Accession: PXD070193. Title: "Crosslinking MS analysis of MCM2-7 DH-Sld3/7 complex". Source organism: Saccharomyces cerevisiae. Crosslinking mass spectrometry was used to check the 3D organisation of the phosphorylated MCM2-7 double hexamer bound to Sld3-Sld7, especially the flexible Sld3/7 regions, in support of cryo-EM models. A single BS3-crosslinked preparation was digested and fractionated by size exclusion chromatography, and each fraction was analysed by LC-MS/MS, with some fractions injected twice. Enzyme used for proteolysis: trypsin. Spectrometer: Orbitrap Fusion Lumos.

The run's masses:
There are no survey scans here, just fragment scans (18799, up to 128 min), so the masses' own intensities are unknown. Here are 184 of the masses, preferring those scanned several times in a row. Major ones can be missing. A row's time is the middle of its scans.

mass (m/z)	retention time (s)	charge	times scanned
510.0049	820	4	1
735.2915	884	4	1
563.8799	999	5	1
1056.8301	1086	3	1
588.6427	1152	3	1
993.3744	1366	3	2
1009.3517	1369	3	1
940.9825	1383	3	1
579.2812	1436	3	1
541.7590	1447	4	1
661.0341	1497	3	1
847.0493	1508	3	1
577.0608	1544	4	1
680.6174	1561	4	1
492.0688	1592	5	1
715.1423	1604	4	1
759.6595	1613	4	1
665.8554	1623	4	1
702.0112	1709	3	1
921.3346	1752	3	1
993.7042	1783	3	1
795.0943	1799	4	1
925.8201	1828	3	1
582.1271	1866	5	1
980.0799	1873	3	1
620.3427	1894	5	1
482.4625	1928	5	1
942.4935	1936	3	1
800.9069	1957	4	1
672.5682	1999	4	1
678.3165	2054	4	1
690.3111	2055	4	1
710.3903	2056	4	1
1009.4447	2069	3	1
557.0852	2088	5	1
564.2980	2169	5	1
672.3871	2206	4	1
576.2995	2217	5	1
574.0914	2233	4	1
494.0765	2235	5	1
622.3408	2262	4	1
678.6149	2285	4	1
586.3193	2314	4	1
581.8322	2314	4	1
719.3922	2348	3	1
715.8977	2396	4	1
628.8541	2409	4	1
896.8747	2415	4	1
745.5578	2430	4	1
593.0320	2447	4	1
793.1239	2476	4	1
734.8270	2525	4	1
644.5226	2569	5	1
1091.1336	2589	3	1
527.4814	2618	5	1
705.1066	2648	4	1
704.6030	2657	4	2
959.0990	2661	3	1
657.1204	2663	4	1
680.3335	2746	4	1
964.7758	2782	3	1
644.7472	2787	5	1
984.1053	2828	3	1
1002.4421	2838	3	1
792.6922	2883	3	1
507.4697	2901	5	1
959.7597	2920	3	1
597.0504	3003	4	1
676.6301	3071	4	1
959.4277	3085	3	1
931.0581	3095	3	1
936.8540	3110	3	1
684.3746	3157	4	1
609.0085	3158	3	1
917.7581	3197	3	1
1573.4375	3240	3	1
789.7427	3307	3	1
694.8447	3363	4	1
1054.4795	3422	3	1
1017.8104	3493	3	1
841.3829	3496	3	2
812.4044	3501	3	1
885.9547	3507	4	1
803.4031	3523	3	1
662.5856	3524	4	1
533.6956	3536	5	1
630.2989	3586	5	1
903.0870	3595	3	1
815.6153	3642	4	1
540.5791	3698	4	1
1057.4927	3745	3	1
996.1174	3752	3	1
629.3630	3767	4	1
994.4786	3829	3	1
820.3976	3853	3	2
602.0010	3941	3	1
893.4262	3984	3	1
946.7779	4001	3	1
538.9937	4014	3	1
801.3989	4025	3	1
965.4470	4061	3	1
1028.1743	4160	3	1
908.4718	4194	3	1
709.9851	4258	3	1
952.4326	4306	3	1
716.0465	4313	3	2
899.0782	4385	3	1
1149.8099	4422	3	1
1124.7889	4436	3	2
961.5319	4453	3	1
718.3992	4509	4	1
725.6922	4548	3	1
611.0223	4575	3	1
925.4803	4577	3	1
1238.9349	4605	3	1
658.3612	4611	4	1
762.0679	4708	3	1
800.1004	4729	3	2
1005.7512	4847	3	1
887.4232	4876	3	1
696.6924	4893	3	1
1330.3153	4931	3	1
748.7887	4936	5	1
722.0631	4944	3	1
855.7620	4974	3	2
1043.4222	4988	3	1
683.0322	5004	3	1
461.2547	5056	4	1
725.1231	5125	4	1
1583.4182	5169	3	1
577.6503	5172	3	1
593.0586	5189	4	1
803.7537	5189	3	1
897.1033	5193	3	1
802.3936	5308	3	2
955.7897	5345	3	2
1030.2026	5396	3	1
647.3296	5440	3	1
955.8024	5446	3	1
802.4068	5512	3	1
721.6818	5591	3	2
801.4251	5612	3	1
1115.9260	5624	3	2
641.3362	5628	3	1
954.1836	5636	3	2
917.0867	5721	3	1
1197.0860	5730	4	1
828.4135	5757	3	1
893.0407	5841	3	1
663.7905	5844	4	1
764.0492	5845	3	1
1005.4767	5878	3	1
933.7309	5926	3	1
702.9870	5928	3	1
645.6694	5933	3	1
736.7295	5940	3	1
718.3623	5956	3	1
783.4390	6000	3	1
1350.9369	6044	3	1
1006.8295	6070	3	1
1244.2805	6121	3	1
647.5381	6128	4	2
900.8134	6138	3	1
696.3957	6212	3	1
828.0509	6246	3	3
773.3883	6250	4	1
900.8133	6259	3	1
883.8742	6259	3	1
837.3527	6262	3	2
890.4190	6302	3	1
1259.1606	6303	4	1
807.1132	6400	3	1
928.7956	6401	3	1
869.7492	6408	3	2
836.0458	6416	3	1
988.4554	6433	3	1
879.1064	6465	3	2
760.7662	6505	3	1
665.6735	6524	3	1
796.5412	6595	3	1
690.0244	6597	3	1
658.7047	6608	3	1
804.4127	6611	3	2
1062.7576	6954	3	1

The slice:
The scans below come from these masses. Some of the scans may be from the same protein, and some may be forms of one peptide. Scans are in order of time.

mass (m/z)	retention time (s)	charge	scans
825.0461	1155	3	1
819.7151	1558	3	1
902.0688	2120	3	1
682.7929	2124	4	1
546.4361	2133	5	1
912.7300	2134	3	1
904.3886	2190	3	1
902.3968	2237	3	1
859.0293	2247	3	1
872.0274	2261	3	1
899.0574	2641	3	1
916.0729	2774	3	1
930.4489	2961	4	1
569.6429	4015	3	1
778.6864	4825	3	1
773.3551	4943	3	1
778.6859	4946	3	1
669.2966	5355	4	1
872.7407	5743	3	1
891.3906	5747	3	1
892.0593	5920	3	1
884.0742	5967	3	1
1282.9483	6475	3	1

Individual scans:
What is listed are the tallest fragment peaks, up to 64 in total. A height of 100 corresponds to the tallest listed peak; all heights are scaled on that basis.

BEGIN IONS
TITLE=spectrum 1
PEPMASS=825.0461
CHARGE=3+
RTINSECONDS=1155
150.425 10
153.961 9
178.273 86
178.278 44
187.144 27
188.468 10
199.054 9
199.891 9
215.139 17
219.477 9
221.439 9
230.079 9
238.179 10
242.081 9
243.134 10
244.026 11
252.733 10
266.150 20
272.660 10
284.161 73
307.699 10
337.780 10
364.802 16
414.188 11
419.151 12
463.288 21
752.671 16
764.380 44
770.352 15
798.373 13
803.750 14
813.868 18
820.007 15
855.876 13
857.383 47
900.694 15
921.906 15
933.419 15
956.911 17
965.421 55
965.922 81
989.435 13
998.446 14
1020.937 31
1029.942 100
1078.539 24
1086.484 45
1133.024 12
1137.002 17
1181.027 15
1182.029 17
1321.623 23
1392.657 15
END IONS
Explained peaks: {"463.29": "y4", "764.38": "y7", "1078.54": "y10", "1321.62": "y12", "1392.66": "y13", "770.35": "y14(2+)", "813.87": "y15(2+)", "857.38": "y16(2+)", "921.91": "y17(2+)", "965.42": "y18(2+)", "1029.94": "y19(2+)", "1086.48": "y20(2+)", "1137.00": "y21(2+)", "933.42": "y18-CH4SO(2+)", "956.91": "y18-NH3(2+)", "1020.94": "y19-H2O(2+)", "284.16": "b3-H2O", "187.14": "internal TI-CO", "215.14": "internal TI", "243.13": "internal IE", "965.92": "y18(2+) isotope"}
Plausible peptides: {"LSTIESESSM(ox)ANESNIGDESTKK": 0.99}

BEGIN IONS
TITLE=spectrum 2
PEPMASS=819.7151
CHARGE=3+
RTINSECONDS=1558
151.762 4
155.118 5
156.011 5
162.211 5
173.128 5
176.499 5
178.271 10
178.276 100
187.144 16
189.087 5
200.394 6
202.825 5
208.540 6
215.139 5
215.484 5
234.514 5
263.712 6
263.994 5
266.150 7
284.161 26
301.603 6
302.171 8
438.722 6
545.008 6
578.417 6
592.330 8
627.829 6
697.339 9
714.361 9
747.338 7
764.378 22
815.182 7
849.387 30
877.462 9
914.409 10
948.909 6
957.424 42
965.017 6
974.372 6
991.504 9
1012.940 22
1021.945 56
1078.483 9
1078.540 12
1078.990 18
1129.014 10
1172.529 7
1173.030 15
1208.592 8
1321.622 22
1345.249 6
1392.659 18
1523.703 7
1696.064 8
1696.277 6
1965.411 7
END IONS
Compared with scan 1, this peptide measures about 15.99 Da lighter. The peaks in common include scan 1's y7, y10, y12 and y13. Shifted by that mass, divided by the ion's charge: that scan's y16(2+) to 849.39, y18(2+) to 957.42, y19(2+) to 1021.95, y20(2+) to 1078.48, y21(2+) to 1129.01.
Explained peaks: {"592.33": "y5", "764.38": "y7", "877.46": "y8", "991.50": "y9", "1078.54": "y10", "1321.62": "y12", "1392.66": "y13", "1523.70": "y14", "849.39": "y16(2+)", "957.42": "y18(2+)", "1021.95": "y19(2+)", "1078.48": "y20(2+)", "1129.01": "y21(2+)", "1172.53": "y22(2+)", "302.17": "b3", "948.91": "y18-NH3(2+)", "1012.94": "y19-H2O(2+)", "284.16": "b3-H2O", "173.13": "a2", "187.14": "internal TI-CO", "189.09": "internal ST", "215.14": "internal TI", "1078.99": "y20(2+) isotope", "1173.03": "y22(2+) isotope"}
Plausible peptides: {"LSTIESESSMANESNIGDESTKK": 0.99}

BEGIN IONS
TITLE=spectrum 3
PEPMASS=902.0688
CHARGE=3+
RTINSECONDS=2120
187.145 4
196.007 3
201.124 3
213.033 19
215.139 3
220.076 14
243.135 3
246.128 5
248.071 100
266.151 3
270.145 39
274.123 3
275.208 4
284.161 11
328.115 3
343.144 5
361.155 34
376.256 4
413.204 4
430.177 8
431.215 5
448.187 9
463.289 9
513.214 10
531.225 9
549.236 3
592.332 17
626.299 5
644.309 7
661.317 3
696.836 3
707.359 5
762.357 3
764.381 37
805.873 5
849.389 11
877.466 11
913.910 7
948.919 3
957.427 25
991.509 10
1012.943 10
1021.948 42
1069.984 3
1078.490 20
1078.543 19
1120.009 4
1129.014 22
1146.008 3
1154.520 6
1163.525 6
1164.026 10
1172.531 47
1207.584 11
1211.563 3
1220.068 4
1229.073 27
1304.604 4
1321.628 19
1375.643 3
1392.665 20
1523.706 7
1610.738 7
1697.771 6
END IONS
Against scan 2, this peptide measures about 247.06 Da heavier. Shared peaks include scan 2's y13, y14, y16(2+), y18(2+), y19(2+), y20(2+), y21(2+) and y22(2+). Shifted by that mass: scan 2's b3 to 549.24 (b5 here).
Explained peaks: {"275.21": "y2", "376.26": "y3", "463.29": "y4", "592.33": "y5", "707.36": "y6", "764.38": "y7", "877.47": "y8", "991.51": "y9", "1078.54": "y10", "1207.58": "y11", "1321.63": "y12", "661.32": "y12(2+)", "1392.67": "y13", "696.84": "y13(2+)", "1523.71": "y14", "762.36": "y14(2+)", "1610.74": "y15", "805.87": "y15(2+)", "1697.77": "y16", "849.39": "y16(2+)", "913.91": "y17(2+)", "957.43": "y18(2+)", "1021.95": "y19(2+)", "1078.49": "y20(2+)", "1129.01": "y21(2+)", "1172.53": "y22(2+)", "1229.07": "y23(2+)", "248.07": "b2", "361.16": "b3", "448.19": "b4", "549.24": "b5", "1304.60": "y12-NH3", "1375.64": "y13-NH3", "948.92": "y18-NH3(2+)", "1012.94": "y19-H2O(2+)", "1069.98": "y20-NH3(2+)", "1120.01": "y21-H2O(2+)", "1163.53": "y22-H2O(2+)", "1164.03": "y22-NH3(2+)", "1220.07": "y23-H2O(2+)", "343.14": "b3-H2O", "430.18": "b4-H2O", "531.23": "b5-H2O", "644.31": "b6-H2O", "220.08": "a2", "187.15": "internal TI-CO", "201.12": "internal LS", "215.14": "internal TI", "243.14": "internal IE", "246.13": "internal C(cam)L-CO", "274.12": "internal C(cam)L", "431.22": "internal STIE"}
Plausible peptides: {"SC(cam)LSTIESESSMANESNIGDESTKK": 0.99}

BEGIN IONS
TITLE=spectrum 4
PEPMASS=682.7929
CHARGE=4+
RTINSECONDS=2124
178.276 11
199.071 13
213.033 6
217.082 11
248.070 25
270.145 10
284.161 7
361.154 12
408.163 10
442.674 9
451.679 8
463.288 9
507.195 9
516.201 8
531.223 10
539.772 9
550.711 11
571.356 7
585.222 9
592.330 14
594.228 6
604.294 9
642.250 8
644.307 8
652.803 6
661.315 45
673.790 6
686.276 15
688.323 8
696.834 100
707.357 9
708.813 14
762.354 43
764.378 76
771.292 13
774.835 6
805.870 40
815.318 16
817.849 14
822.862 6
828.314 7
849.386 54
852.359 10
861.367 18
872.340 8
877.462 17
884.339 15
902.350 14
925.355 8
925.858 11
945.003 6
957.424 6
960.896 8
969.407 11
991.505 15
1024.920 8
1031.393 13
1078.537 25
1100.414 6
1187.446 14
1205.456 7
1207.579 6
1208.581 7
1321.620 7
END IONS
Relative to scan 3, this peptide measures about 23.96 Da heavier. The peaks in common include that scan's y11, y12, y12(2+), y13(2+), y14(2+), y15(2+), y16(2+) and y18(2+).
Explained peaks: {"463.29": "y4", "592.33": "y5", "707.36": "y6", "764.38": "y7", "877.46": "y8", "991.51": "y9", "1078.54": "y10", "539.77": "y10(2+)", "1207.58": "y11", "604.29": "y11(2+)", "1321.62": "y12", "661.32": "y12(2+)", "696.83": "y13(2+)", "762.35": "y14(2+)", "805.87": "y15(2+)", "849.39": "y16(2+)", "957.42": "y18(2+)", "248.07": "b2", "361.15": "b3", "815.32": "b7", "902.35": "b8", "1031.39": "b9", "1205.46": "b11", "652.80": "y12-NH3(2+)", "688.32": "y13-NH3(2+)", "1024.92": "y19-H2O(2+)", "531.22": "b5-H2O", "644.31": "b6-H2O", "884.34": "b8-H2O", "1100.41": "b10-H2O", "1187.45": "b11-H2O", "199.07": "internal SE-H2O", "217.08": "internal SE", "1208.58": "y11 isotope"}
Plausible peptides: {"SC(cam)LSTIESESSMANESNIGDESTKK with an aluminium ion in place of three protons (+23.958 Da) (unlocalised)": 0.90}

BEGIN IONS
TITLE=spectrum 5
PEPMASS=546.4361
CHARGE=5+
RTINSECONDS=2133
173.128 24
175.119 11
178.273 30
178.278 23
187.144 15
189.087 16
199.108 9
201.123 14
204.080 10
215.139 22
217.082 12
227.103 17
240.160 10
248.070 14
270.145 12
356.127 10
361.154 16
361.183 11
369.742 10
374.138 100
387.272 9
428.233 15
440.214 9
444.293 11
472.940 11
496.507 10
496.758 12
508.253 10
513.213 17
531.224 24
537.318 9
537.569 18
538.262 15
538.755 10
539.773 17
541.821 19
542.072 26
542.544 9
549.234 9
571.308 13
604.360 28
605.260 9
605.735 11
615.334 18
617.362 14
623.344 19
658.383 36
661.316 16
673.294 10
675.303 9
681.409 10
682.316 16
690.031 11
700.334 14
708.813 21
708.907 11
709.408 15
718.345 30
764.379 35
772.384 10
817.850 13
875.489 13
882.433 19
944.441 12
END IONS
Explained peaks: {"764.38": "y7", "539.77": "y10(2+)", "673.29": "y12(2+)", "708.81": "y13(2+)", "817.85": "y15(2+)", "248.07": "b2", "361.15": "b3", "549.23": "b5", "531.22": "b5-H2O"}
Plausible peptides: {"SC(cam)LSTIESESSMANESNIGDESTKK, carrying an aluminium ion in place of three protons (+23.958 Da) at an undetermined site": 0.40}

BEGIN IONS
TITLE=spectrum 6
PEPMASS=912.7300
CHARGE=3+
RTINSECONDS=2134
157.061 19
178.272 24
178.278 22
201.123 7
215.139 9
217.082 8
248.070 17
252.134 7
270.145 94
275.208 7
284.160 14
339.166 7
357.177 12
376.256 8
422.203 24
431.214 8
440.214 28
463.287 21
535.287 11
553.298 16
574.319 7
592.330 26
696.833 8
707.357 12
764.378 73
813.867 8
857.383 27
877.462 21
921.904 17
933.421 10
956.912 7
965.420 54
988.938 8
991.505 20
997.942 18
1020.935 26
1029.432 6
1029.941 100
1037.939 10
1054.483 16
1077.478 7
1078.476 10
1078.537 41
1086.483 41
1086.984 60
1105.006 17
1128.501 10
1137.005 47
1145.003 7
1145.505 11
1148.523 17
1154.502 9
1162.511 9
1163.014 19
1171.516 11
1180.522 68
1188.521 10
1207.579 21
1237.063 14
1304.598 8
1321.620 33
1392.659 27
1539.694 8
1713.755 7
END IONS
Relative to scan 3, this peptide measures about 31.98 Da heavier. Recurring here: that scan's y7, y8, y9, y10, y11, y12, y13 and y13(2+). Moved by the same mass, divided by the ion's charge: that scan's y19(2+) to 1037.94, y21(2+) to 1145.00, y22(2+) to 1188.52.
Explained peaks: {"275.21": "y2", "376.26": "y3", "463.29": "y4", "592.33": "y5", "707.36": "y6", "764.38": "y7", "877.46": "y8", "991.51": "y9", "1078.54": "y10", "1207.58": "y11", "1321.62": "y12", "1392.66": "y13", "696.83": "y13(2+)", "1037.94": "y19(2+)", "1145.00": "y21(2+)", "1188.52": "y22(2+)", "248.07": "b2", "574.32": "y5-H2O", "1304.60": "y12-NH3", "1029.43": "y19-NH3(2+)", "431.21": "internal STIE", "1145.51": "y21(2+) isotope"}
Plausible peptides: {"SC(cam)LSTIESESSM(diox)ANESNIGDESTKK": 0.75}

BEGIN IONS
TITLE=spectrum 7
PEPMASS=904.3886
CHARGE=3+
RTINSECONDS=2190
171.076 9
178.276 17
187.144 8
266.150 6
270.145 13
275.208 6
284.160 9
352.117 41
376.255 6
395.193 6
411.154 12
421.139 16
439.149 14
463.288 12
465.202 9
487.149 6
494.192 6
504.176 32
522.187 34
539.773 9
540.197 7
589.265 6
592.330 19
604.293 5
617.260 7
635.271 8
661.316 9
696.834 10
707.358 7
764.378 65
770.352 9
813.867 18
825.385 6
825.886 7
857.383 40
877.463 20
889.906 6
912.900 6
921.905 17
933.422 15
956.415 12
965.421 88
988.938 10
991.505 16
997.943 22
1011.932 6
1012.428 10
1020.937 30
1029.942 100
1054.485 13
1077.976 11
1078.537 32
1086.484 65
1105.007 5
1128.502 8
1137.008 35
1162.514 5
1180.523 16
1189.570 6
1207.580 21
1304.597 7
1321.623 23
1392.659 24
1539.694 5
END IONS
Compared with scan 3, this peptide measures about 6.96 Da heavier. Shared peaks include scan 3's y8, y9, y10, y11, y12, y12(2+), y13 and y13(2+).
Explained peaks: {"275.21": "y2", "376.26": "y3", "463.29": "y4", "592.33": "y5", "707.36": "y6", "764.38": "y7", "877.46": "y8", "991.51": "y9", "1078.54": "y10", "539.77": "y10(2+)", "1207.58": "y11", "604.29": "y11(2+)", "1321.62": "y12", "661.32": "y12(2+)", "1392.66": "y13", "696.83": "y13(2+)", "1539.69": "y14", "770.35": "y14(2+)", "813.87": "y15(2+)", "857.38": "y16(2+)", "921.91": "y17(2+)", "965.42": "y18(2+)", "1029.94": "y19(2+)", "1086.48": "y20(2+)", "1137.01": "y21(2+)", "1180.52": "y22(2+)", "352.12": "b3", "439.15": "b4", "540.20": "b5", "1189.57": "y11-H2O", "1304.60": "y12-NH3", "825.39": "y16-CH4SO(2+)", "889.91": "y17-CH4SO(2+)", "912.90": "y17-H2O(2+)", "933.42": "y18-CH4SO(2+)", "956.42": "y18-H2O(2+)", "997.94": "y19-CH4SO(2+)", "1020.94": "y19-H2O(2+)", "1054.49": "y20-CH4SO(2+)", "1077.98": "y20-NH3(2+)", "1105.01": "y21-CH4SO(2+)", "1128.50": "y21-NH3(2+)", "421.14": "b4-H2O", "522.19": "b5-H2O", "635.27": "b6-H2O", "411.15": "a4", "825.89": "y16-CH4SO(2+) isotope"}
Plausible peptides: {"SC(triox)LSTIESESSM(ox)ANESNIGDESTKK": 0.85}

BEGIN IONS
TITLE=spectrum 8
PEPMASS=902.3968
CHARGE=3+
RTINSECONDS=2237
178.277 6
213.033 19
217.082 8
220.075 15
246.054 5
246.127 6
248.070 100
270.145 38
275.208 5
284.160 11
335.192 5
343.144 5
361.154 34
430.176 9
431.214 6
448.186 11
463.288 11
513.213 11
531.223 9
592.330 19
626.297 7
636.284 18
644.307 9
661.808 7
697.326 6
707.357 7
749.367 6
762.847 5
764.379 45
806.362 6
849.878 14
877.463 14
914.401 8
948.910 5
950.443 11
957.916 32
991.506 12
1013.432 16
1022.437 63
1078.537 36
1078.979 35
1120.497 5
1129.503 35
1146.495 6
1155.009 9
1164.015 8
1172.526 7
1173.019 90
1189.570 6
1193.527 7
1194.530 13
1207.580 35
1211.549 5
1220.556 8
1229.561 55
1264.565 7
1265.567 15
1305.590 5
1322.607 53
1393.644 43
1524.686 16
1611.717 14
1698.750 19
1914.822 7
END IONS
Compared with scan 3, this peptide measures about 0.98 Da heavier. Recurring here: scan 3's y4, y5, y6, y7, y8, y9, y10 and y11. Shifted by that mass, divided by the ion's charge: that scan's y12 to 1322.61, y12(2+) to 661.81, y13 to 1393.64, y13(2+) to 697.33, y14 to 1524.69.
Explained peaks: {"275.21": "y2", "463.29": "y4", "592.33": "y5", "707.36": "y6", "764.38": "y7", "877.46": "y8", "991.51": "y9", "1078.54": "y10", "1207.58": "y11", "1322.61": "y12", "661.81": "y12(2+)", "1393.64": "y13", "697.33": "y13(2+)", "1524.69": "y14", "762.85": "y14(2+)", "1611.72": "y15", "806.36": "y15(2+)", "1698.75": "y16", "849.88": "y16(2+)", "914.40": "y17(2+)", "1914.82": "y18", "957.92": "y18(2+)", "1022.44": "y19(2+)", "1078.98": "y20(2+)", "1129.50": "y21(2+)", "1173.02": "y22(2+)", "1229.56": "y23(2+)", "248.07": "b2", "361.15": "b3", "448.19": "b4", "1189.57": "y11-H2O", "1305.59": "y12-NH3", "948.91": "y18-H2O(2+)", "1013.43": "y19-H2O(2+)", "1120.50": "y21-H2O(2+)", "1164.02": "y22-H2O(2+)", "1220.56": "y23-H2O(2+)", "343.14": "b3-H2O", "430.18": "b4-H2O", "531.22": "b5-H2O", "644.31": "b6-H2O", "220.08": "a2", "217.08": "internal ES", "431.21": "internal STIE"}
Plausible peptides: {"SC(cam)LSTIESESSMAN(deam)ESNIGDESTKK": 0.99}

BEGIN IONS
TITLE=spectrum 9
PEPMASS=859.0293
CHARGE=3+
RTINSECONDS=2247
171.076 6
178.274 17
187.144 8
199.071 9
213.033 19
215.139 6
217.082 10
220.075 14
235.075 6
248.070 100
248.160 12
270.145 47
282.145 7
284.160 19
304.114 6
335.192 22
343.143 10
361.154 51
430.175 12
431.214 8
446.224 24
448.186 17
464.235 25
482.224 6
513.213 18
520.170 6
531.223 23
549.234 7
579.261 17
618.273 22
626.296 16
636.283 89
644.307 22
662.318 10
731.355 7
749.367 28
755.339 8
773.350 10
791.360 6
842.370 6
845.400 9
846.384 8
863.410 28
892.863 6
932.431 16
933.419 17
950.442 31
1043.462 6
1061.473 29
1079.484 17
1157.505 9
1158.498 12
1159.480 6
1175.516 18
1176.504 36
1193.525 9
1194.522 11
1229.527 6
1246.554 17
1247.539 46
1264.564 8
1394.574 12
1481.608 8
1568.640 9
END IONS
Explained peaks: no assignments
Plausible peptides: no confident match

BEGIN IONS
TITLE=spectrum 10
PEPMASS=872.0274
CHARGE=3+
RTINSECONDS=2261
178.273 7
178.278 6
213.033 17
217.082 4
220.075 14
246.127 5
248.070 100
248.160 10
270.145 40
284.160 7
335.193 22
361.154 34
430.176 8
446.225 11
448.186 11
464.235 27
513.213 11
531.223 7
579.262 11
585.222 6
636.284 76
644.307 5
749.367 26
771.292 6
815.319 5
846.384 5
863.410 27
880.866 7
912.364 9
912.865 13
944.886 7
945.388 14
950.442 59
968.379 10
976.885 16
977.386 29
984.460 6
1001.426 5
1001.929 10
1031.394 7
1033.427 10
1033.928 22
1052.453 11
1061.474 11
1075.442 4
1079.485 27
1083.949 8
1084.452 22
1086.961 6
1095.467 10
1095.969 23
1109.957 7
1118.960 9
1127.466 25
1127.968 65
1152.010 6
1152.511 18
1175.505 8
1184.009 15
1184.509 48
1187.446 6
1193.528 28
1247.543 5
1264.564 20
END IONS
Against scan 3, this peptide measures about 90.12 Da lighter. The peaks in common include scan 3's b2, b3 and b4. Shifted by that mass, divided by the ion's charge: scan 3's y18(2+) to 912.36 (y17(2+) here), y19(2+) to 976.89 (y18(2+) here), y20(2+) to 1033.43 (y19(2+) here), y21(2+) to 1083.95 (y20(2+) here), y22(2+) to 1127.47 (y21(2+) here).
Explained peaks: {"248.16": "y2", "335.19": "y3", "464.24": "y4", "579.26": "y5", "636.28": "y6", "749.37": "y7", "863.41": "y8", "950.44": "y9", "1079.49": "y10", "1193.53": "y11", "1264.56": "y12", "912.36": "y17(2+)", "976.89": "y18(2+)", "1033.43": "y19(2+)", "1083.95": "y20(2+)", "1127.47": "y21(2+)", "1184.01": "y22(2+)", "248.07": "b2", "361.15": "b3", "448.19": "b4", "446.23": "y4-H2O", "846.38": "y8-NH3", "1061.47": "y10-H2O", "1247.54": "y12-NH3", "944.89": "y18-CH4SO(2+)", "968.38": "y18-NH3(2+)", "1001.43": "y19-CH4SO(2+)", "1075.44": "y20-NH3(2+)", "1095.47": "y21-CH4SO(2+)", "1118.96": "y21-NH3(2+)", "1152.01": "y22-CH4SO(2+)", "430.18": "b4-H2O", "531.22": "b5-H2O", "644.31": "b6-H2O", "220.08": "a2", "217.08": "internal ES", "912.87": "y17(2+) isotope", "945.39": "y18-CH4SO(2+) isotope", "977.39": "y18(2+) isotope", "1001.93": "y19-CH4SO(2+) isotope", "1033.93": "y19(2+) isotope", "1095.97": "y21-CH4SO(2+) isotope", "1127.97": "y21(2+) isotope"}
Plausible peptides: {"SC(cam)LSTIESESSM(ox)ANESNIGDESTK plus a sodium ion in place of a proton (+21.982 Da), site not determined": 0.90}

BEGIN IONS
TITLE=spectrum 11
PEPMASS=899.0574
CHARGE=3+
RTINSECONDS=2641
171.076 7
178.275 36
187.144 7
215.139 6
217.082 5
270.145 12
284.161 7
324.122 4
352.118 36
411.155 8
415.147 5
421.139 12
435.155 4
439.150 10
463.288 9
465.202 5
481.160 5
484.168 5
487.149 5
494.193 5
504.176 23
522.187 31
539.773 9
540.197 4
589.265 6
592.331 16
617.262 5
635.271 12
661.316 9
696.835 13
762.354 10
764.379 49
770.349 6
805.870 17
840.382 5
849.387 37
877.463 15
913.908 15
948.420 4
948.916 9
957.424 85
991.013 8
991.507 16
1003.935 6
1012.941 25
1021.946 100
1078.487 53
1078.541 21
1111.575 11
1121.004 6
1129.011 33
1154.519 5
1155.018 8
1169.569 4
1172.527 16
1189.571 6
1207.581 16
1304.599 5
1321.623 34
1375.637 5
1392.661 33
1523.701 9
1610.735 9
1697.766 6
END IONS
Against scan 3, the neutral mass is about 9.03 Da lighter. The peaks in common include scan 3's y16, y16(2+), y17(2+), y18(2+), y19(2+), y20(2+), y21(2+) and y22(2+). Shifted by that mass: that scan's b3 to 352.12, b4 to 439.15, b5 to 540.20.
Explained peaks: {"463.29": "y4", "592.33": "y5", "764.38": "y7", "877.46": "y8", "991.51": "y9", "1078.54": "y10", "539.77": "y10(2+)", "1207.58": "y11", "1321.62": "y12", "661.32": "y12(2+)", "1392.66": "y13", "696.84": "y13(2+)", "1523.70": "y14", "762.35": "y14(2+)", "1610.74": "y15", "805.87": "y15(2+)", "1697.77": "y16", "849.39": "y16(2+)", "913.91": "y17(2+)", "957.42": "y18(2+)", "1021.95": "y19(2+)", "1078.49": "y20(2+)", "1129.01": "y21(2+)", "1172.53": "y22(2+)", "352.12": "b3", "439.15": "b4", "540.20": "b5", "1189.57": "y11-H2O", "1304.60": "y12-NH3", "1375.64": "y13-NH3", "840.38": "y16-H2O(2+)", "948.42": "y18-H2O(2+)", "948.92": "y18-NH3(2+)", "1012.94": "y19-H2O(2+)", "421.14": "b4-H2O", "522.19": "b5-H2O", "635.27": "b6-H2O", "324.12": "a3", "411.16": "a4", "187.14": "internal TI-CO", "215.14": "internal TI", "217.08": "internal ES", "435.16": "internal ESSM"}
Plausible peptides: {"SC(triox)LSTIESESSMANESNIGDESTKK": 0.85}

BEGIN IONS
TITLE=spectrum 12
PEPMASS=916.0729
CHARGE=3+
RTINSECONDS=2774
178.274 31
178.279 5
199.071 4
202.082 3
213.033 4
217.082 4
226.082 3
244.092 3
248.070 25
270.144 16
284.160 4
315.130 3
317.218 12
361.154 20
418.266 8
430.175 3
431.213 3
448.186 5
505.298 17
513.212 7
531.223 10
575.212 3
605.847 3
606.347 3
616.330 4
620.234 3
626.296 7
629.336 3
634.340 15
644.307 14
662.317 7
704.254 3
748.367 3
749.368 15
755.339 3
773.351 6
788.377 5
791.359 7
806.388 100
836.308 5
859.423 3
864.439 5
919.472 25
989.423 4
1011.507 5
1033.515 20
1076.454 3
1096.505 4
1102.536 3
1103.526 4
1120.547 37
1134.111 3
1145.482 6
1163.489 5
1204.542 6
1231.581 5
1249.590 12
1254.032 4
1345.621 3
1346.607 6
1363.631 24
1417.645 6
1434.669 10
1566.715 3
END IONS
Relative to scan 3, this peptide measures about 42.01 Da heavier. Recurring here: that scan's b2, b3 and b4. Moved by the same mass: scan 3's y2 to 317.22, y3 to 418.27, y4 to 505.30, y5 to 634.34, y6 to 749.37.
Explained peaks: {"317.22": "y2", "418.27": "y3", "505.30": "y4", "634.34": "y5", "749.37": "y6", "806.39": "y7", "919.47": "y8", "1033.52": "y9", "1120.55": "y10", "1249.59": "y11", "1363.63": "y12", "1434.67": "y13", "248.07": "b2", "361.15": "b3", "448.19": "b4", "662.32": "b6", "791.36": "b7", "616.33": "y5-H2O", "788.38": "y7-H2O", "1102.54": "y10-H2O", "1103.53": "y10-NH3", "1231.58": "y11-H2O", "1345.62": "y12-H2O", "1346.61": "y12-NH3", "1417.65": "y13-NH3", "430.18": "b4-H2O", "531.22": "b5-H2O", "644.31": "b6-H2O", "773.35": "b7-H2O", "989.42": "b9-H2O", "1076.45": "b10-H2O", "1163.49": "b11-H2O", "199.07": "internal ES-H2O", "202.08": "internal SN", "217.08": "internal ES", "226.08": "internal NE-H2O", "244.09": "internal NE", "315.13": "internal ANE", "431.21": "internal STIE"}
Plausible peptides: {"SC(cam)LSTIESESSMANESNIGDESTK(ac)K": 0.90}

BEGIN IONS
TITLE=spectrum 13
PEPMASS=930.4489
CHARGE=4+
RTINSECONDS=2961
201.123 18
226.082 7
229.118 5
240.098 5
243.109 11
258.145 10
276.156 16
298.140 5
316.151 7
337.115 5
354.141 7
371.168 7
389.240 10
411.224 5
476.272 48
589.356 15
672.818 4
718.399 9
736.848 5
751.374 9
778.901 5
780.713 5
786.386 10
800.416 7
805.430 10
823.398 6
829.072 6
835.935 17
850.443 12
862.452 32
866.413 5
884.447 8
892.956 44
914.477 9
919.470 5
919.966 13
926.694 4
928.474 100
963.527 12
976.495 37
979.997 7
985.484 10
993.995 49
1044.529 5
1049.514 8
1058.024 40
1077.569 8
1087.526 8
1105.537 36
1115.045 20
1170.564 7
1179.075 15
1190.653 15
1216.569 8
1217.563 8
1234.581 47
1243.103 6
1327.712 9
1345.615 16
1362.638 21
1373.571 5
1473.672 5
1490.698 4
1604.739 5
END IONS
Explained peaks: {"276.16": "y2", "389.24": "y3", "476.27": "y4", "589.36": "y5", "718.40": "y6", "805.43": "y7", "862.45": "y8", "976.50": "y9", "1105.54": "y10", "1234.58": "y11", "1362.64": "y12", "1490.70": "y13", "1604.74": "y14", "229.12": "b2", "316.15": "b3", "751.37": "b7", "850.44": "b8", "963.53": "b9", "1077.57": "b10", "1190.65": "b11", "1327.71": "b12", "800.42": "b15(2+)", "835.94": "b16(2+)", "892.96": "b17(2+)", "928.47": "b18(2+)", "994.00": "b19(2+)", "1058.02": "b20(2+)", "1115.05": "b21(2+)", "1179.08": "b22(2+)", "786.39": "b22(3+)", "1243.10": "b23(2+)", "829.07": "b23(3+)", "258.15": "y2-H2O", "1087.53": "y10-H2O", "1216.57": "y11-H2O", "1217.56": "y11-NH3", "1345.62": "y12-NH3", "672.82": "y12-H2O(2+)", "1473.67": "y13-NH3", "736.85": "y13-H2O(2+)", "298.14": "b3-H2O", "411.22": "b4-H2O", "884.45": "b17-NH3(2+)", "919.47": "b18-H2O(2+)", "919.97": "b18-NH3(2+)", "985.48": "b19-NH3(2+)", "1049.51": "b20-NH3(2+)", "1170.56": "b22-NH3(2+)", "201.12": "a2", "243.11": "internal QN", "371.17": "internal QNQ"}
Plausible peptides: {"DISIANHVINIHTGNANAMQNQQEENGSEISIEK": 0.98}

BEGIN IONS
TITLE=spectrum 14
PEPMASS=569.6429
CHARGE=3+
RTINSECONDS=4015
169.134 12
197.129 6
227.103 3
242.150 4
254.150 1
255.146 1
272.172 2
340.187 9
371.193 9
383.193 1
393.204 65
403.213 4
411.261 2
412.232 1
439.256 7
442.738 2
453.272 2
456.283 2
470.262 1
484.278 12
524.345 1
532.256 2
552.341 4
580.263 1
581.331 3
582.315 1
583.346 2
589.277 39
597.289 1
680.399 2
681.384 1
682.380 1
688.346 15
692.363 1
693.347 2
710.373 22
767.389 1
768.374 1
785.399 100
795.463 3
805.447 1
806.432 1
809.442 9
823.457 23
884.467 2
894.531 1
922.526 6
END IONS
Explained peaks: {"272.17": "y2", "403.21": "y3", "532.26": "y4", "589.28": "y5", "688.35": "y6", "785.40": "y7", "393.20": "y7(2+)", "884.47": "y8", "442.74": "y8(2+)", "242.15": "b2", "371.19": "b3", "484.28": "b4", "581.33": "b5", "710.37": "b6", "823.46": "b7", "922.53": "b8", "255.15": "y2-NH3", "767.39": "y7-H2O", "768.37": "y7-NH3", "692.36": "b6-H2O", "693.35": "b6-NH3", "805.45": "b7-H2O", "806.43": "b7-NH3", "456.28": "a4", "682.38": "a6", "795.46": "a7", "894.53": "a8", "169.13": "internal VP-CO", "197.13": "internal VP", "227.10": "internal PE", "254.15": "internal PVG", "340.19": "internal EIP", "383.19": "internal PVGE", "439.26": "internal PELV", "453.27": "internal IPEL"}
Plausible peptides: {"LQEIPELVPVGEMPR": 0.99}

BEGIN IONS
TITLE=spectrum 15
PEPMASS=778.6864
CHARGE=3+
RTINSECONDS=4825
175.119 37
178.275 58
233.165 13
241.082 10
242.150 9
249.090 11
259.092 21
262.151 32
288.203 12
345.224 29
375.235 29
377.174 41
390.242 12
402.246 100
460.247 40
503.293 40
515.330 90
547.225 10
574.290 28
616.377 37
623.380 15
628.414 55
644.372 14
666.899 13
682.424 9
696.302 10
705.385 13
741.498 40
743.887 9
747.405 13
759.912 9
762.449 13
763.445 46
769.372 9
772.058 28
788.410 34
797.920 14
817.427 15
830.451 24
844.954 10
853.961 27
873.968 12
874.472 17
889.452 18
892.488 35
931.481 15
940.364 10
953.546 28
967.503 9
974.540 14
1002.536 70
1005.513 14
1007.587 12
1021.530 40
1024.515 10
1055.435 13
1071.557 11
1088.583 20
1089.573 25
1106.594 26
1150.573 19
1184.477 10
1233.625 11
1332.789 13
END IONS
Explained peaks: {"175.12": "y1", "262.15": "y2", "375.24": "y3", "503.29": "y4", "616.38": "y5", "763.45": "y6", "892.49": "y7", "1021.53": "y8", "1150.57": "y9", "696.30": "b6", "1055.44": "b9", "1184.48": "b10", "874.47": "y7-H2O"}
Plausible peptides: {"NSVTM(ox)FTEEEEEEFLQLSR": 0.99}

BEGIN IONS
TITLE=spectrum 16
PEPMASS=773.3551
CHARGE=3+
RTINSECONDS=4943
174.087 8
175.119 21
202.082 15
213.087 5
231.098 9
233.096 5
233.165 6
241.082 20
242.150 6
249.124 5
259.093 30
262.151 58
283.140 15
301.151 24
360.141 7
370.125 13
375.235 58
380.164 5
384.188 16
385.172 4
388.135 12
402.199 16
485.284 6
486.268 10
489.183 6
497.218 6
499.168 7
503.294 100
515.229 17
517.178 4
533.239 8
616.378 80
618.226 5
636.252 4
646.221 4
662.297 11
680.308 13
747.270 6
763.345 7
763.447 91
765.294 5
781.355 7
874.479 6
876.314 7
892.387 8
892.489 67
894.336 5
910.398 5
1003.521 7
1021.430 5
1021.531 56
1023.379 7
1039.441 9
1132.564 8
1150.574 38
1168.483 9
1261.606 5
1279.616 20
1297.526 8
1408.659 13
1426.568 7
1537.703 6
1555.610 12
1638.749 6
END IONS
Against scan 15, this peptide measures about 15.99 Da lighter. The peaks in common include scan 15's y2, y3, y4, y5, y6, y7, y8 and y9. Moved by the same mass: scan 15's b6 to 680.31, b9 to 1039.44, b10 to 1168.48.
Explained peaks: {"175.12": "y1", "262.15": "y2", "375.24": "y3", "503.29": "y4", "616.38": "y5", "763.45": "y6", "892.49": "y7", "1021.53": "y8", "1150.57": "y9", "1279.62": "y10", "1408.66": "y11", "1537.70": "y12", "1638.75": "y13", "202.08": "b2", "301.15": "b3", "402.20": "b4", "533.24": "b5", "680.31": "b6", "781.36": "b7", "910.40": "b8", "1039.44": "b9", "1168.48": "b10", "1297.53": "b11", "1426.57": "b12", "1555.61": "b13", "485.28": "y4-H2O", "486.27": "y4-NH3", "874.48": "y7-H2O", "1003.52": "y8-H2O", "1132.56": "y9-H2O", "1261.61": "y10-H2O", "283.14": "b3-H2O", "384.19": "b4-H2O", "385.17": "b4-NH3", "515.23": "b5-H2O", "662.30": "b6-H2O", "763.35": "b7-H2O", "892.39": "b8-H2O", "1021.43": "b9-H2O", "174.09": "a2", "213.09": "internal TE-H2O", "231.10": "internal TE", "233.10": "internal TM", "241.08": "internal EE-H2O", "242.15": "internal LQ", "249.12": "internal FT", "259.09": "internal EE", "360.14": "internal TEE", "370.13": "internal EEE-H2O", "380.16": "internal TMF", "388.14": "internal EEE", "489.18": "internal TEEE", "517.18": "internal EEEE"}
Plausible peptides: {"NSVTMFTEEEEEEFLQLSR": 0.99}

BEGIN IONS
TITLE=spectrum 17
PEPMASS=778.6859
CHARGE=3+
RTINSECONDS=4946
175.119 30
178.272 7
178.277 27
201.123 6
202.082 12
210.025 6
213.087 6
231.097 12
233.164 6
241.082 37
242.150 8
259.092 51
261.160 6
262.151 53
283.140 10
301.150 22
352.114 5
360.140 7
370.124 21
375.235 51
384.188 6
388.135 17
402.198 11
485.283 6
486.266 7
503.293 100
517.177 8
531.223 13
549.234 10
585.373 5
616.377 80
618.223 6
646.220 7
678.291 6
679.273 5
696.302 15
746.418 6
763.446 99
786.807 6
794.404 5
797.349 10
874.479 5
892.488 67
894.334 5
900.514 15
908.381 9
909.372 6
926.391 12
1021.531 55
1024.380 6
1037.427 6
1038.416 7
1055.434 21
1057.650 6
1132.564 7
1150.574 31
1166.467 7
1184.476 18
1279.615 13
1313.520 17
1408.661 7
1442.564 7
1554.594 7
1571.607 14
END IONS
Same precursor as scan 15, but 2 min later. Shared peaks include that scan's y2, y3, y4, y5, y6, y7, y8 and y9.
Explained peaks: {"175.12": "y1", "262.15": "y2", "375.24": "y3", "503.29": "y4", "616.38": "y5", "763.45": "y6", "892.49": "y7", "1021.53": "y8", "1150.57": "y9", "1279.62": "y10", "1408.66": "y11", "202.08": "b2", "301.15": "b3", "402.20": "b4", "549.23": "b5", "696.30": "b6", "797.35": "b7", "926.39": "b8", "1055.43": "b9", "1184.48": "b10", "1313.52": "b11", "1442.56": "b12", "1571.61": "b13", "485.28": "y4-H2O", "486.27": "y4-NH3", "746.42": "y6-NH3", "874.48": "y7-H2O", "1132.56": "y9-H2O", "283.14": "b3-H2O", "384.19": "b4-H2O", "531.22": "b5-H2O", "678.29": "b6-H2O", "679.27": "b6-NH3", "908.38": "b8-H2O", "909.37": "b8-NH3", "1037.43": "b9-H2O", "1038.42": "b9-NH3", "1166.47": "b10-H2O", "201.12": "internal VT", "213.09": "internal TE-H2O", "231.10": "internal TE", "233.16": "internal FL-CO", "241.08": "internal EE-H2O", "242.15": "internal LQ", "259.09": "internal EE", "261.16": "internal FL", "360.14": "internal TEE", "370.12": "internal EEE-H2O", "388.14": "internal EEE", "517.18": "internal EEEE"}
Plausible peptides: {"NSVTM(ox)FTEEEEEEFLQLSR": 0.98}

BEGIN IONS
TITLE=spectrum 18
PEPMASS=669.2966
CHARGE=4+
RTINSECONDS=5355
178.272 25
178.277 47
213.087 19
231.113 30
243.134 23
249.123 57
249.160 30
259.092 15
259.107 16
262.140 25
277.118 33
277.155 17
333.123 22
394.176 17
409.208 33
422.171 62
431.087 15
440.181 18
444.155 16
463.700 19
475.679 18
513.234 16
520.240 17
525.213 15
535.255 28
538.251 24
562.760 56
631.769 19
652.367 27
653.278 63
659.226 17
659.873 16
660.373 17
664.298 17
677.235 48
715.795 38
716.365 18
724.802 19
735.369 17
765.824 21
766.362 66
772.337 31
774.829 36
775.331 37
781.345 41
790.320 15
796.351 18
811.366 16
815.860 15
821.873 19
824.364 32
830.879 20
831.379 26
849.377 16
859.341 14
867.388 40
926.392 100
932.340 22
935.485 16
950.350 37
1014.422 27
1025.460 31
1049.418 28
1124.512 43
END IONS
Explained peaks: {"262.14": "y2", "409.21": "y3", "538.25": "y4", "653.28": "y5", "766.36": "y6", "926.39": "y7", "463.70": "y7(2+)", "1025.46": "y8", "513.23": "y8(2+)", "724.80": "y13(2+)", "781.35": "y14(2+)", "830.88": "y15(2+)", "277.12": "b2", "440.18": "b3", "796.35": "b7", "867.39": "b8", "1014.42": "b9", "520.24": "y4-H2O", "715.80": "y13-H2O(2+)", "772.34": "y14-H2O(2+)", "821.87": "y15-H2O(2+)", "259.11": "b2-H2O", "422.17": "b3-H2O", "535.26": "b4-H2O", "664.30": "b5-H2O", "849.38": "b8-H2O", "249.12": "a2", "243.13": "internal LE", "249.16": "internal YL-CO", "277.16": "internal YL", "333.12": "internal GGAM(ox)", "831.38": "y15(2+) isotope"}
Plausible peptides: {"EFYLEGGAM(ox)VLADGGVVC(cam)IDEFDK, carrying an aluminium ion in place of three protons (+23.958 Da) at an undetermined site": 0.90}

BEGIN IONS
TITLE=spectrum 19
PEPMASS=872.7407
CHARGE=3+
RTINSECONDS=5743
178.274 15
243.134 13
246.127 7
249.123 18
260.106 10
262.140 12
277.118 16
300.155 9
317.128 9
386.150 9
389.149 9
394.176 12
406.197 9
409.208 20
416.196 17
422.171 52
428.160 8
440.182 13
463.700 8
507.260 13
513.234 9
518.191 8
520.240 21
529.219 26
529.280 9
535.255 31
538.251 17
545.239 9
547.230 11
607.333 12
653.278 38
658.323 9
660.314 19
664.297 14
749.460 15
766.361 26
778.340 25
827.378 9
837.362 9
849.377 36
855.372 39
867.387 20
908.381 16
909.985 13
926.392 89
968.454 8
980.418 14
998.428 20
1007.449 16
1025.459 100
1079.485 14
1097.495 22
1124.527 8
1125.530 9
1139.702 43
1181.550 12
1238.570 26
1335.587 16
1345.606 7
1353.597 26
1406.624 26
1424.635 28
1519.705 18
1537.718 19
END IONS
Explained peaks: no assignments
Plausible peptides: unassigned

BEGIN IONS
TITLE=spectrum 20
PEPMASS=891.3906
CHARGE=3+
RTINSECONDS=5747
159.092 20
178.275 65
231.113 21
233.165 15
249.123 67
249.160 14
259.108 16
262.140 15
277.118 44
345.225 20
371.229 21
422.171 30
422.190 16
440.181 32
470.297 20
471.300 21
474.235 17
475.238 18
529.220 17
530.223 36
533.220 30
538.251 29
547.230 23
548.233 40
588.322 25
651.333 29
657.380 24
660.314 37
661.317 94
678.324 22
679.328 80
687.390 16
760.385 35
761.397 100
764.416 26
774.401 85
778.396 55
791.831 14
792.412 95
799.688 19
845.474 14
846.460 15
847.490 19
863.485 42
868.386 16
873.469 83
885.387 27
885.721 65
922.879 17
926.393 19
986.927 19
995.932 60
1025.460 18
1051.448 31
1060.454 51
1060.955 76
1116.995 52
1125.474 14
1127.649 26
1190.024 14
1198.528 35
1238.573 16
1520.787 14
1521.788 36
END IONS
Explained peaks: {"262.14": "y2", "538.25": "y4", "926.39": "y7", "1025.46": "y8", "1238.57": "y11", "1060.45": "y20(2+)", "1117.00": "y21(2+)", "1198.53": "y22(2+)", "277.12": "b2", "440.18": "b3", "1051.45": "y20-H2O(2+)", "1190.02": "y22-NH3(2+)", "259.11": "b2-H2O", "422.17": "b3-H2O", "249.12": "a2", "885.39": "precursor-H2O(3+)", "885.72": "precursor-NH3(3+)", "1060.96": "y20(2+) isotope"}
Plausible peptides: {"EFYLEGGAMVLADGGVVC(cam)IDEFDK + a calcium ion in place of two protons (+37.947 Da) (site open)": 0.40}

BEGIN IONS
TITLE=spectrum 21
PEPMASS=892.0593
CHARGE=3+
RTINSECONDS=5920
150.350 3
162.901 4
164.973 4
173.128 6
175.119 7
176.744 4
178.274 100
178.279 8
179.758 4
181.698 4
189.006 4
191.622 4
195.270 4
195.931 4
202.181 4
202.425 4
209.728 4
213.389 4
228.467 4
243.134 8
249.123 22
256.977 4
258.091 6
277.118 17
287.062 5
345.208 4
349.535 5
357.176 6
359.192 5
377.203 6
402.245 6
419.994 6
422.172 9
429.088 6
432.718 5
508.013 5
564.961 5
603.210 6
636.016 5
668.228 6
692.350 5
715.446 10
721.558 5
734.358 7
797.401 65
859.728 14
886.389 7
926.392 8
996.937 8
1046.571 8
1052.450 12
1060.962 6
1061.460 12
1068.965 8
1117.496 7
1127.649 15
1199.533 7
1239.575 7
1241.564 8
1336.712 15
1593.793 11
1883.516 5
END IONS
Explained peaks: {"926.39": "y7", "996.94": "y19(2+)", "1061.46": "y20(2+)", "1199.53": "y22(2+)", "277.12": "b2", "1052.45": "y20-H2O(2+)", "422.17": "b3-H2O", "249.12": "a2", "886.39": "precursor-NH3(3+)"}
Plausible peptides: {"EFYLEGGAM(ox)VLADGGVVC(cam)IDEFDK with an aluminium ion in place of three protons (+23.958 Da) (unlocalised)": 0.40}

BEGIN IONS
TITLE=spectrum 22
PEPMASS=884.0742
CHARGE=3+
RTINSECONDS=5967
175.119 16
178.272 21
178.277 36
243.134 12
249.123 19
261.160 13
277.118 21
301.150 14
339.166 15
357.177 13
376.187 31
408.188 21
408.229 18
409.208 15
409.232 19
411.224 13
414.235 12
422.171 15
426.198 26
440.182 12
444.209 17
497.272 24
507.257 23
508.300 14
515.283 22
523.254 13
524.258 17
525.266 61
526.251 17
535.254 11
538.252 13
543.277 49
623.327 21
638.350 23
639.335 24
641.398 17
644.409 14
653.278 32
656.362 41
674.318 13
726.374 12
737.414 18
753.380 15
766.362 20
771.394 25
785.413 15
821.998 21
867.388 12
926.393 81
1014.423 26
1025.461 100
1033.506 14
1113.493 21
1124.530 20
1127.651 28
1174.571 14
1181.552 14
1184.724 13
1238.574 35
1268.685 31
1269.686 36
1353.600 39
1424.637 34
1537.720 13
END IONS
Relative to scan 18, this peptide measures about 23.96 Da lighter. The peaks in common include that scan's b8, b9, y3, y4, y5, y6, y7 and y8.
Explained peaks: {"409.21": "y3", "538.25": "y4", "653.28": "y5", "766.36": "y6", "926.39": "y7", "1025.46": "y8", "1124.53": "y9", "1181.55": "y10", "1238.57": "y11", "1353.60": "y12", "1424.64": "y13", "1537.72": "y14", "277.12": "b2", "440.18": "b3", "867.39": "b8", "1014.42": "b9", "1113.49": "b10", "422.17": "b3-H2O", "535.25": "b4-H2O", "249.12": "a2", "357.18": "internal LEGG"}
Plausible peptides: {"EFYLEGGAM(ox)VLADGGVVC(cam)IDEFDK": 0.99}

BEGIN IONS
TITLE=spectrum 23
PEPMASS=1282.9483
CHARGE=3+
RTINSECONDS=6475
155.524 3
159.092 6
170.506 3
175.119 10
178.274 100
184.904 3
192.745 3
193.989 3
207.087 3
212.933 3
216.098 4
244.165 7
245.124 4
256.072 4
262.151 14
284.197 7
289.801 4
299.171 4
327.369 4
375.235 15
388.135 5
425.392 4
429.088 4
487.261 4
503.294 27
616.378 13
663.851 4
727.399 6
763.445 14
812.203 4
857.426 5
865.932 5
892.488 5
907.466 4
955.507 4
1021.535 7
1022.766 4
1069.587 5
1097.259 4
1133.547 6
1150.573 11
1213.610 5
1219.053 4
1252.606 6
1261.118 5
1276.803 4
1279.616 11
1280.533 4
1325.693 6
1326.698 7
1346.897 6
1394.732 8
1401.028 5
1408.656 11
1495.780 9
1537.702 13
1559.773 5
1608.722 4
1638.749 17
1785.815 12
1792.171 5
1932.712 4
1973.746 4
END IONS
Against scan 16, this peptide measures about 1528.78 Da heavier. The peaks in common include that scan's y6, y7, y8, y9, y10, y11, y12 and y13.
Explained peaks: {"175.12": "y1", "262.15": "y2", "375.24": "y3", "503.29": "y4", "616.38": "y5", "763.45": "y6", "892.49": "y7", "1021.54": "y8", "1150.57": "y9", "1279.62": "y10", "1408.66": "y11", "1537.70": "y12", "1638.75": "y13", "1785.82": "y14", "284.20": "b3", "727.40": "b7", "955.51": "b9", "245.12": "y2-NH3", "1133.55": "y9-NH3", "1325.69": "b13-H2O", "216.10": "internal QS", "299.17": "internal GIQ", "388.14": "internal EEE", "159.09": "Imm-W", "1326.70": "b13-H2O isotope"}
Plausible peptides: {"ILGIQSDVETSSIWNSVTMFTEEEEEEFLQLSR": 0.99}

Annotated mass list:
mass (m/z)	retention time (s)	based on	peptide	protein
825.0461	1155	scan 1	LSTIESESSM(ox)ANESNIGDESTKK	MCM5
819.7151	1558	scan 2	LSTIESESSMANESNIGDESTKK	MCM5
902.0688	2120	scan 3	SC(cam)LSTIESESSMANESNIGDESTKK	MCM5
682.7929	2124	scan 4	SC(cam)LSTIESESSMANESNIGDESTKK with an aluminium ion in place of three protons (+23.958 Da); the site is not settled	MCM5
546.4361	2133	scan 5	SC(cam)LSTIESESSMANESNIGDESTKK + an aluminium ion in place of three protons (+23.958 Da) (site open) (only a guess)	MCM5, if the peptide is right
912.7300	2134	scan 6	SC(cam)LSTIESESSM(diox)ANESNIGDESTKK (uncertain)	MCM5, if the peptide is right
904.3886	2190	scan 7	SC(triox)LSTIESESSM(ox)ANESNIGDESTKK	MCM5
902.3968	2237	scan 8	SC(cam)LSTIESESSMAN(deam)ESNIGDESTKK	MCM5
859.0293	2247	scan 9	unlabelled	-
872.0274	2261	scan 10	SC(cam)LSTIESESSM(ox)ANESNIGDESTK with a sodium ion in place of a proton (+21.982 Da); the site is not settled	MCM5
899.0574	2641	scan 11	SC(triox)LSTIESESSMANESNIGDESTKK	MCM5
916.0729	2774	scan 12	SC(cam)LSTIESESSMANESNIGDESTK(ac)K	MCM5
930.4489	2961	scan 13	DISIANHVINIHTGNANAMQNQQEENGSEISIEK	MCM5
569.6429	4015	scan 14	LQEIPELVPVGEMPR	MCM5
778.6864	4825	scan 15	NSVTM(ox)FTEEEEEEFLQLSR	MCM5
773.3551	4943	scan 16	NSVTMFTEEEEEEFLQLSR	MCM5
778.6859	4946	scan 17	NSVTM(ox)FTEEEEEEFLQLSR	MCM5
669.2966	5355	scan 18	EFYLEGGAM(ox)VLADGGVVC(cam)IDEFDK, carrying an aluminium ion in place of three protons (+23.958 Da) at an undetermined site	MCM5
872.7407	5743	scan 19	unlabelled	-
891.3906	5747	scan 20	EFYLEGGAMVLADGGVVC(cam)IDEFDK with a calcium ion in place of two protons (+37.947 Da) (unlocalised) (only a guess)	MCM5, if the peptide is right
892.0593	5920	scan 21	EFYLEGGAM(ox)VLADGGVVC(cam)IDEFDK and an aluminium ion in place of three protons (+23.958 Da), position not fixed by the fragments (only a guess)	MCM5, if the peptide is right
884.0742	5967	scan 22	EFYLEGGAM(ox)VLADGGVVC(cam)IDEFDK	MCM5
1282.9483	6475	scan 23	ILGIQSDVETSSIWNSVTMFTEEEEEEFLQLSR	MCM5

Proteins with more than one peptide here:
- Scans 1, 2, 3, 4, 7, 8, 10, 11, 12, 13, 14, 15, 16, 17, 18, 22 and 23: 8 peptides of Minichromosome maintenance protein 5 (MCM5, P29496). These scans cover residues 210-234, 258-272, 330-362, 461-484 and 565-598 of its 775 residues. Scans 5, 6, 20 and 21 may belong here too.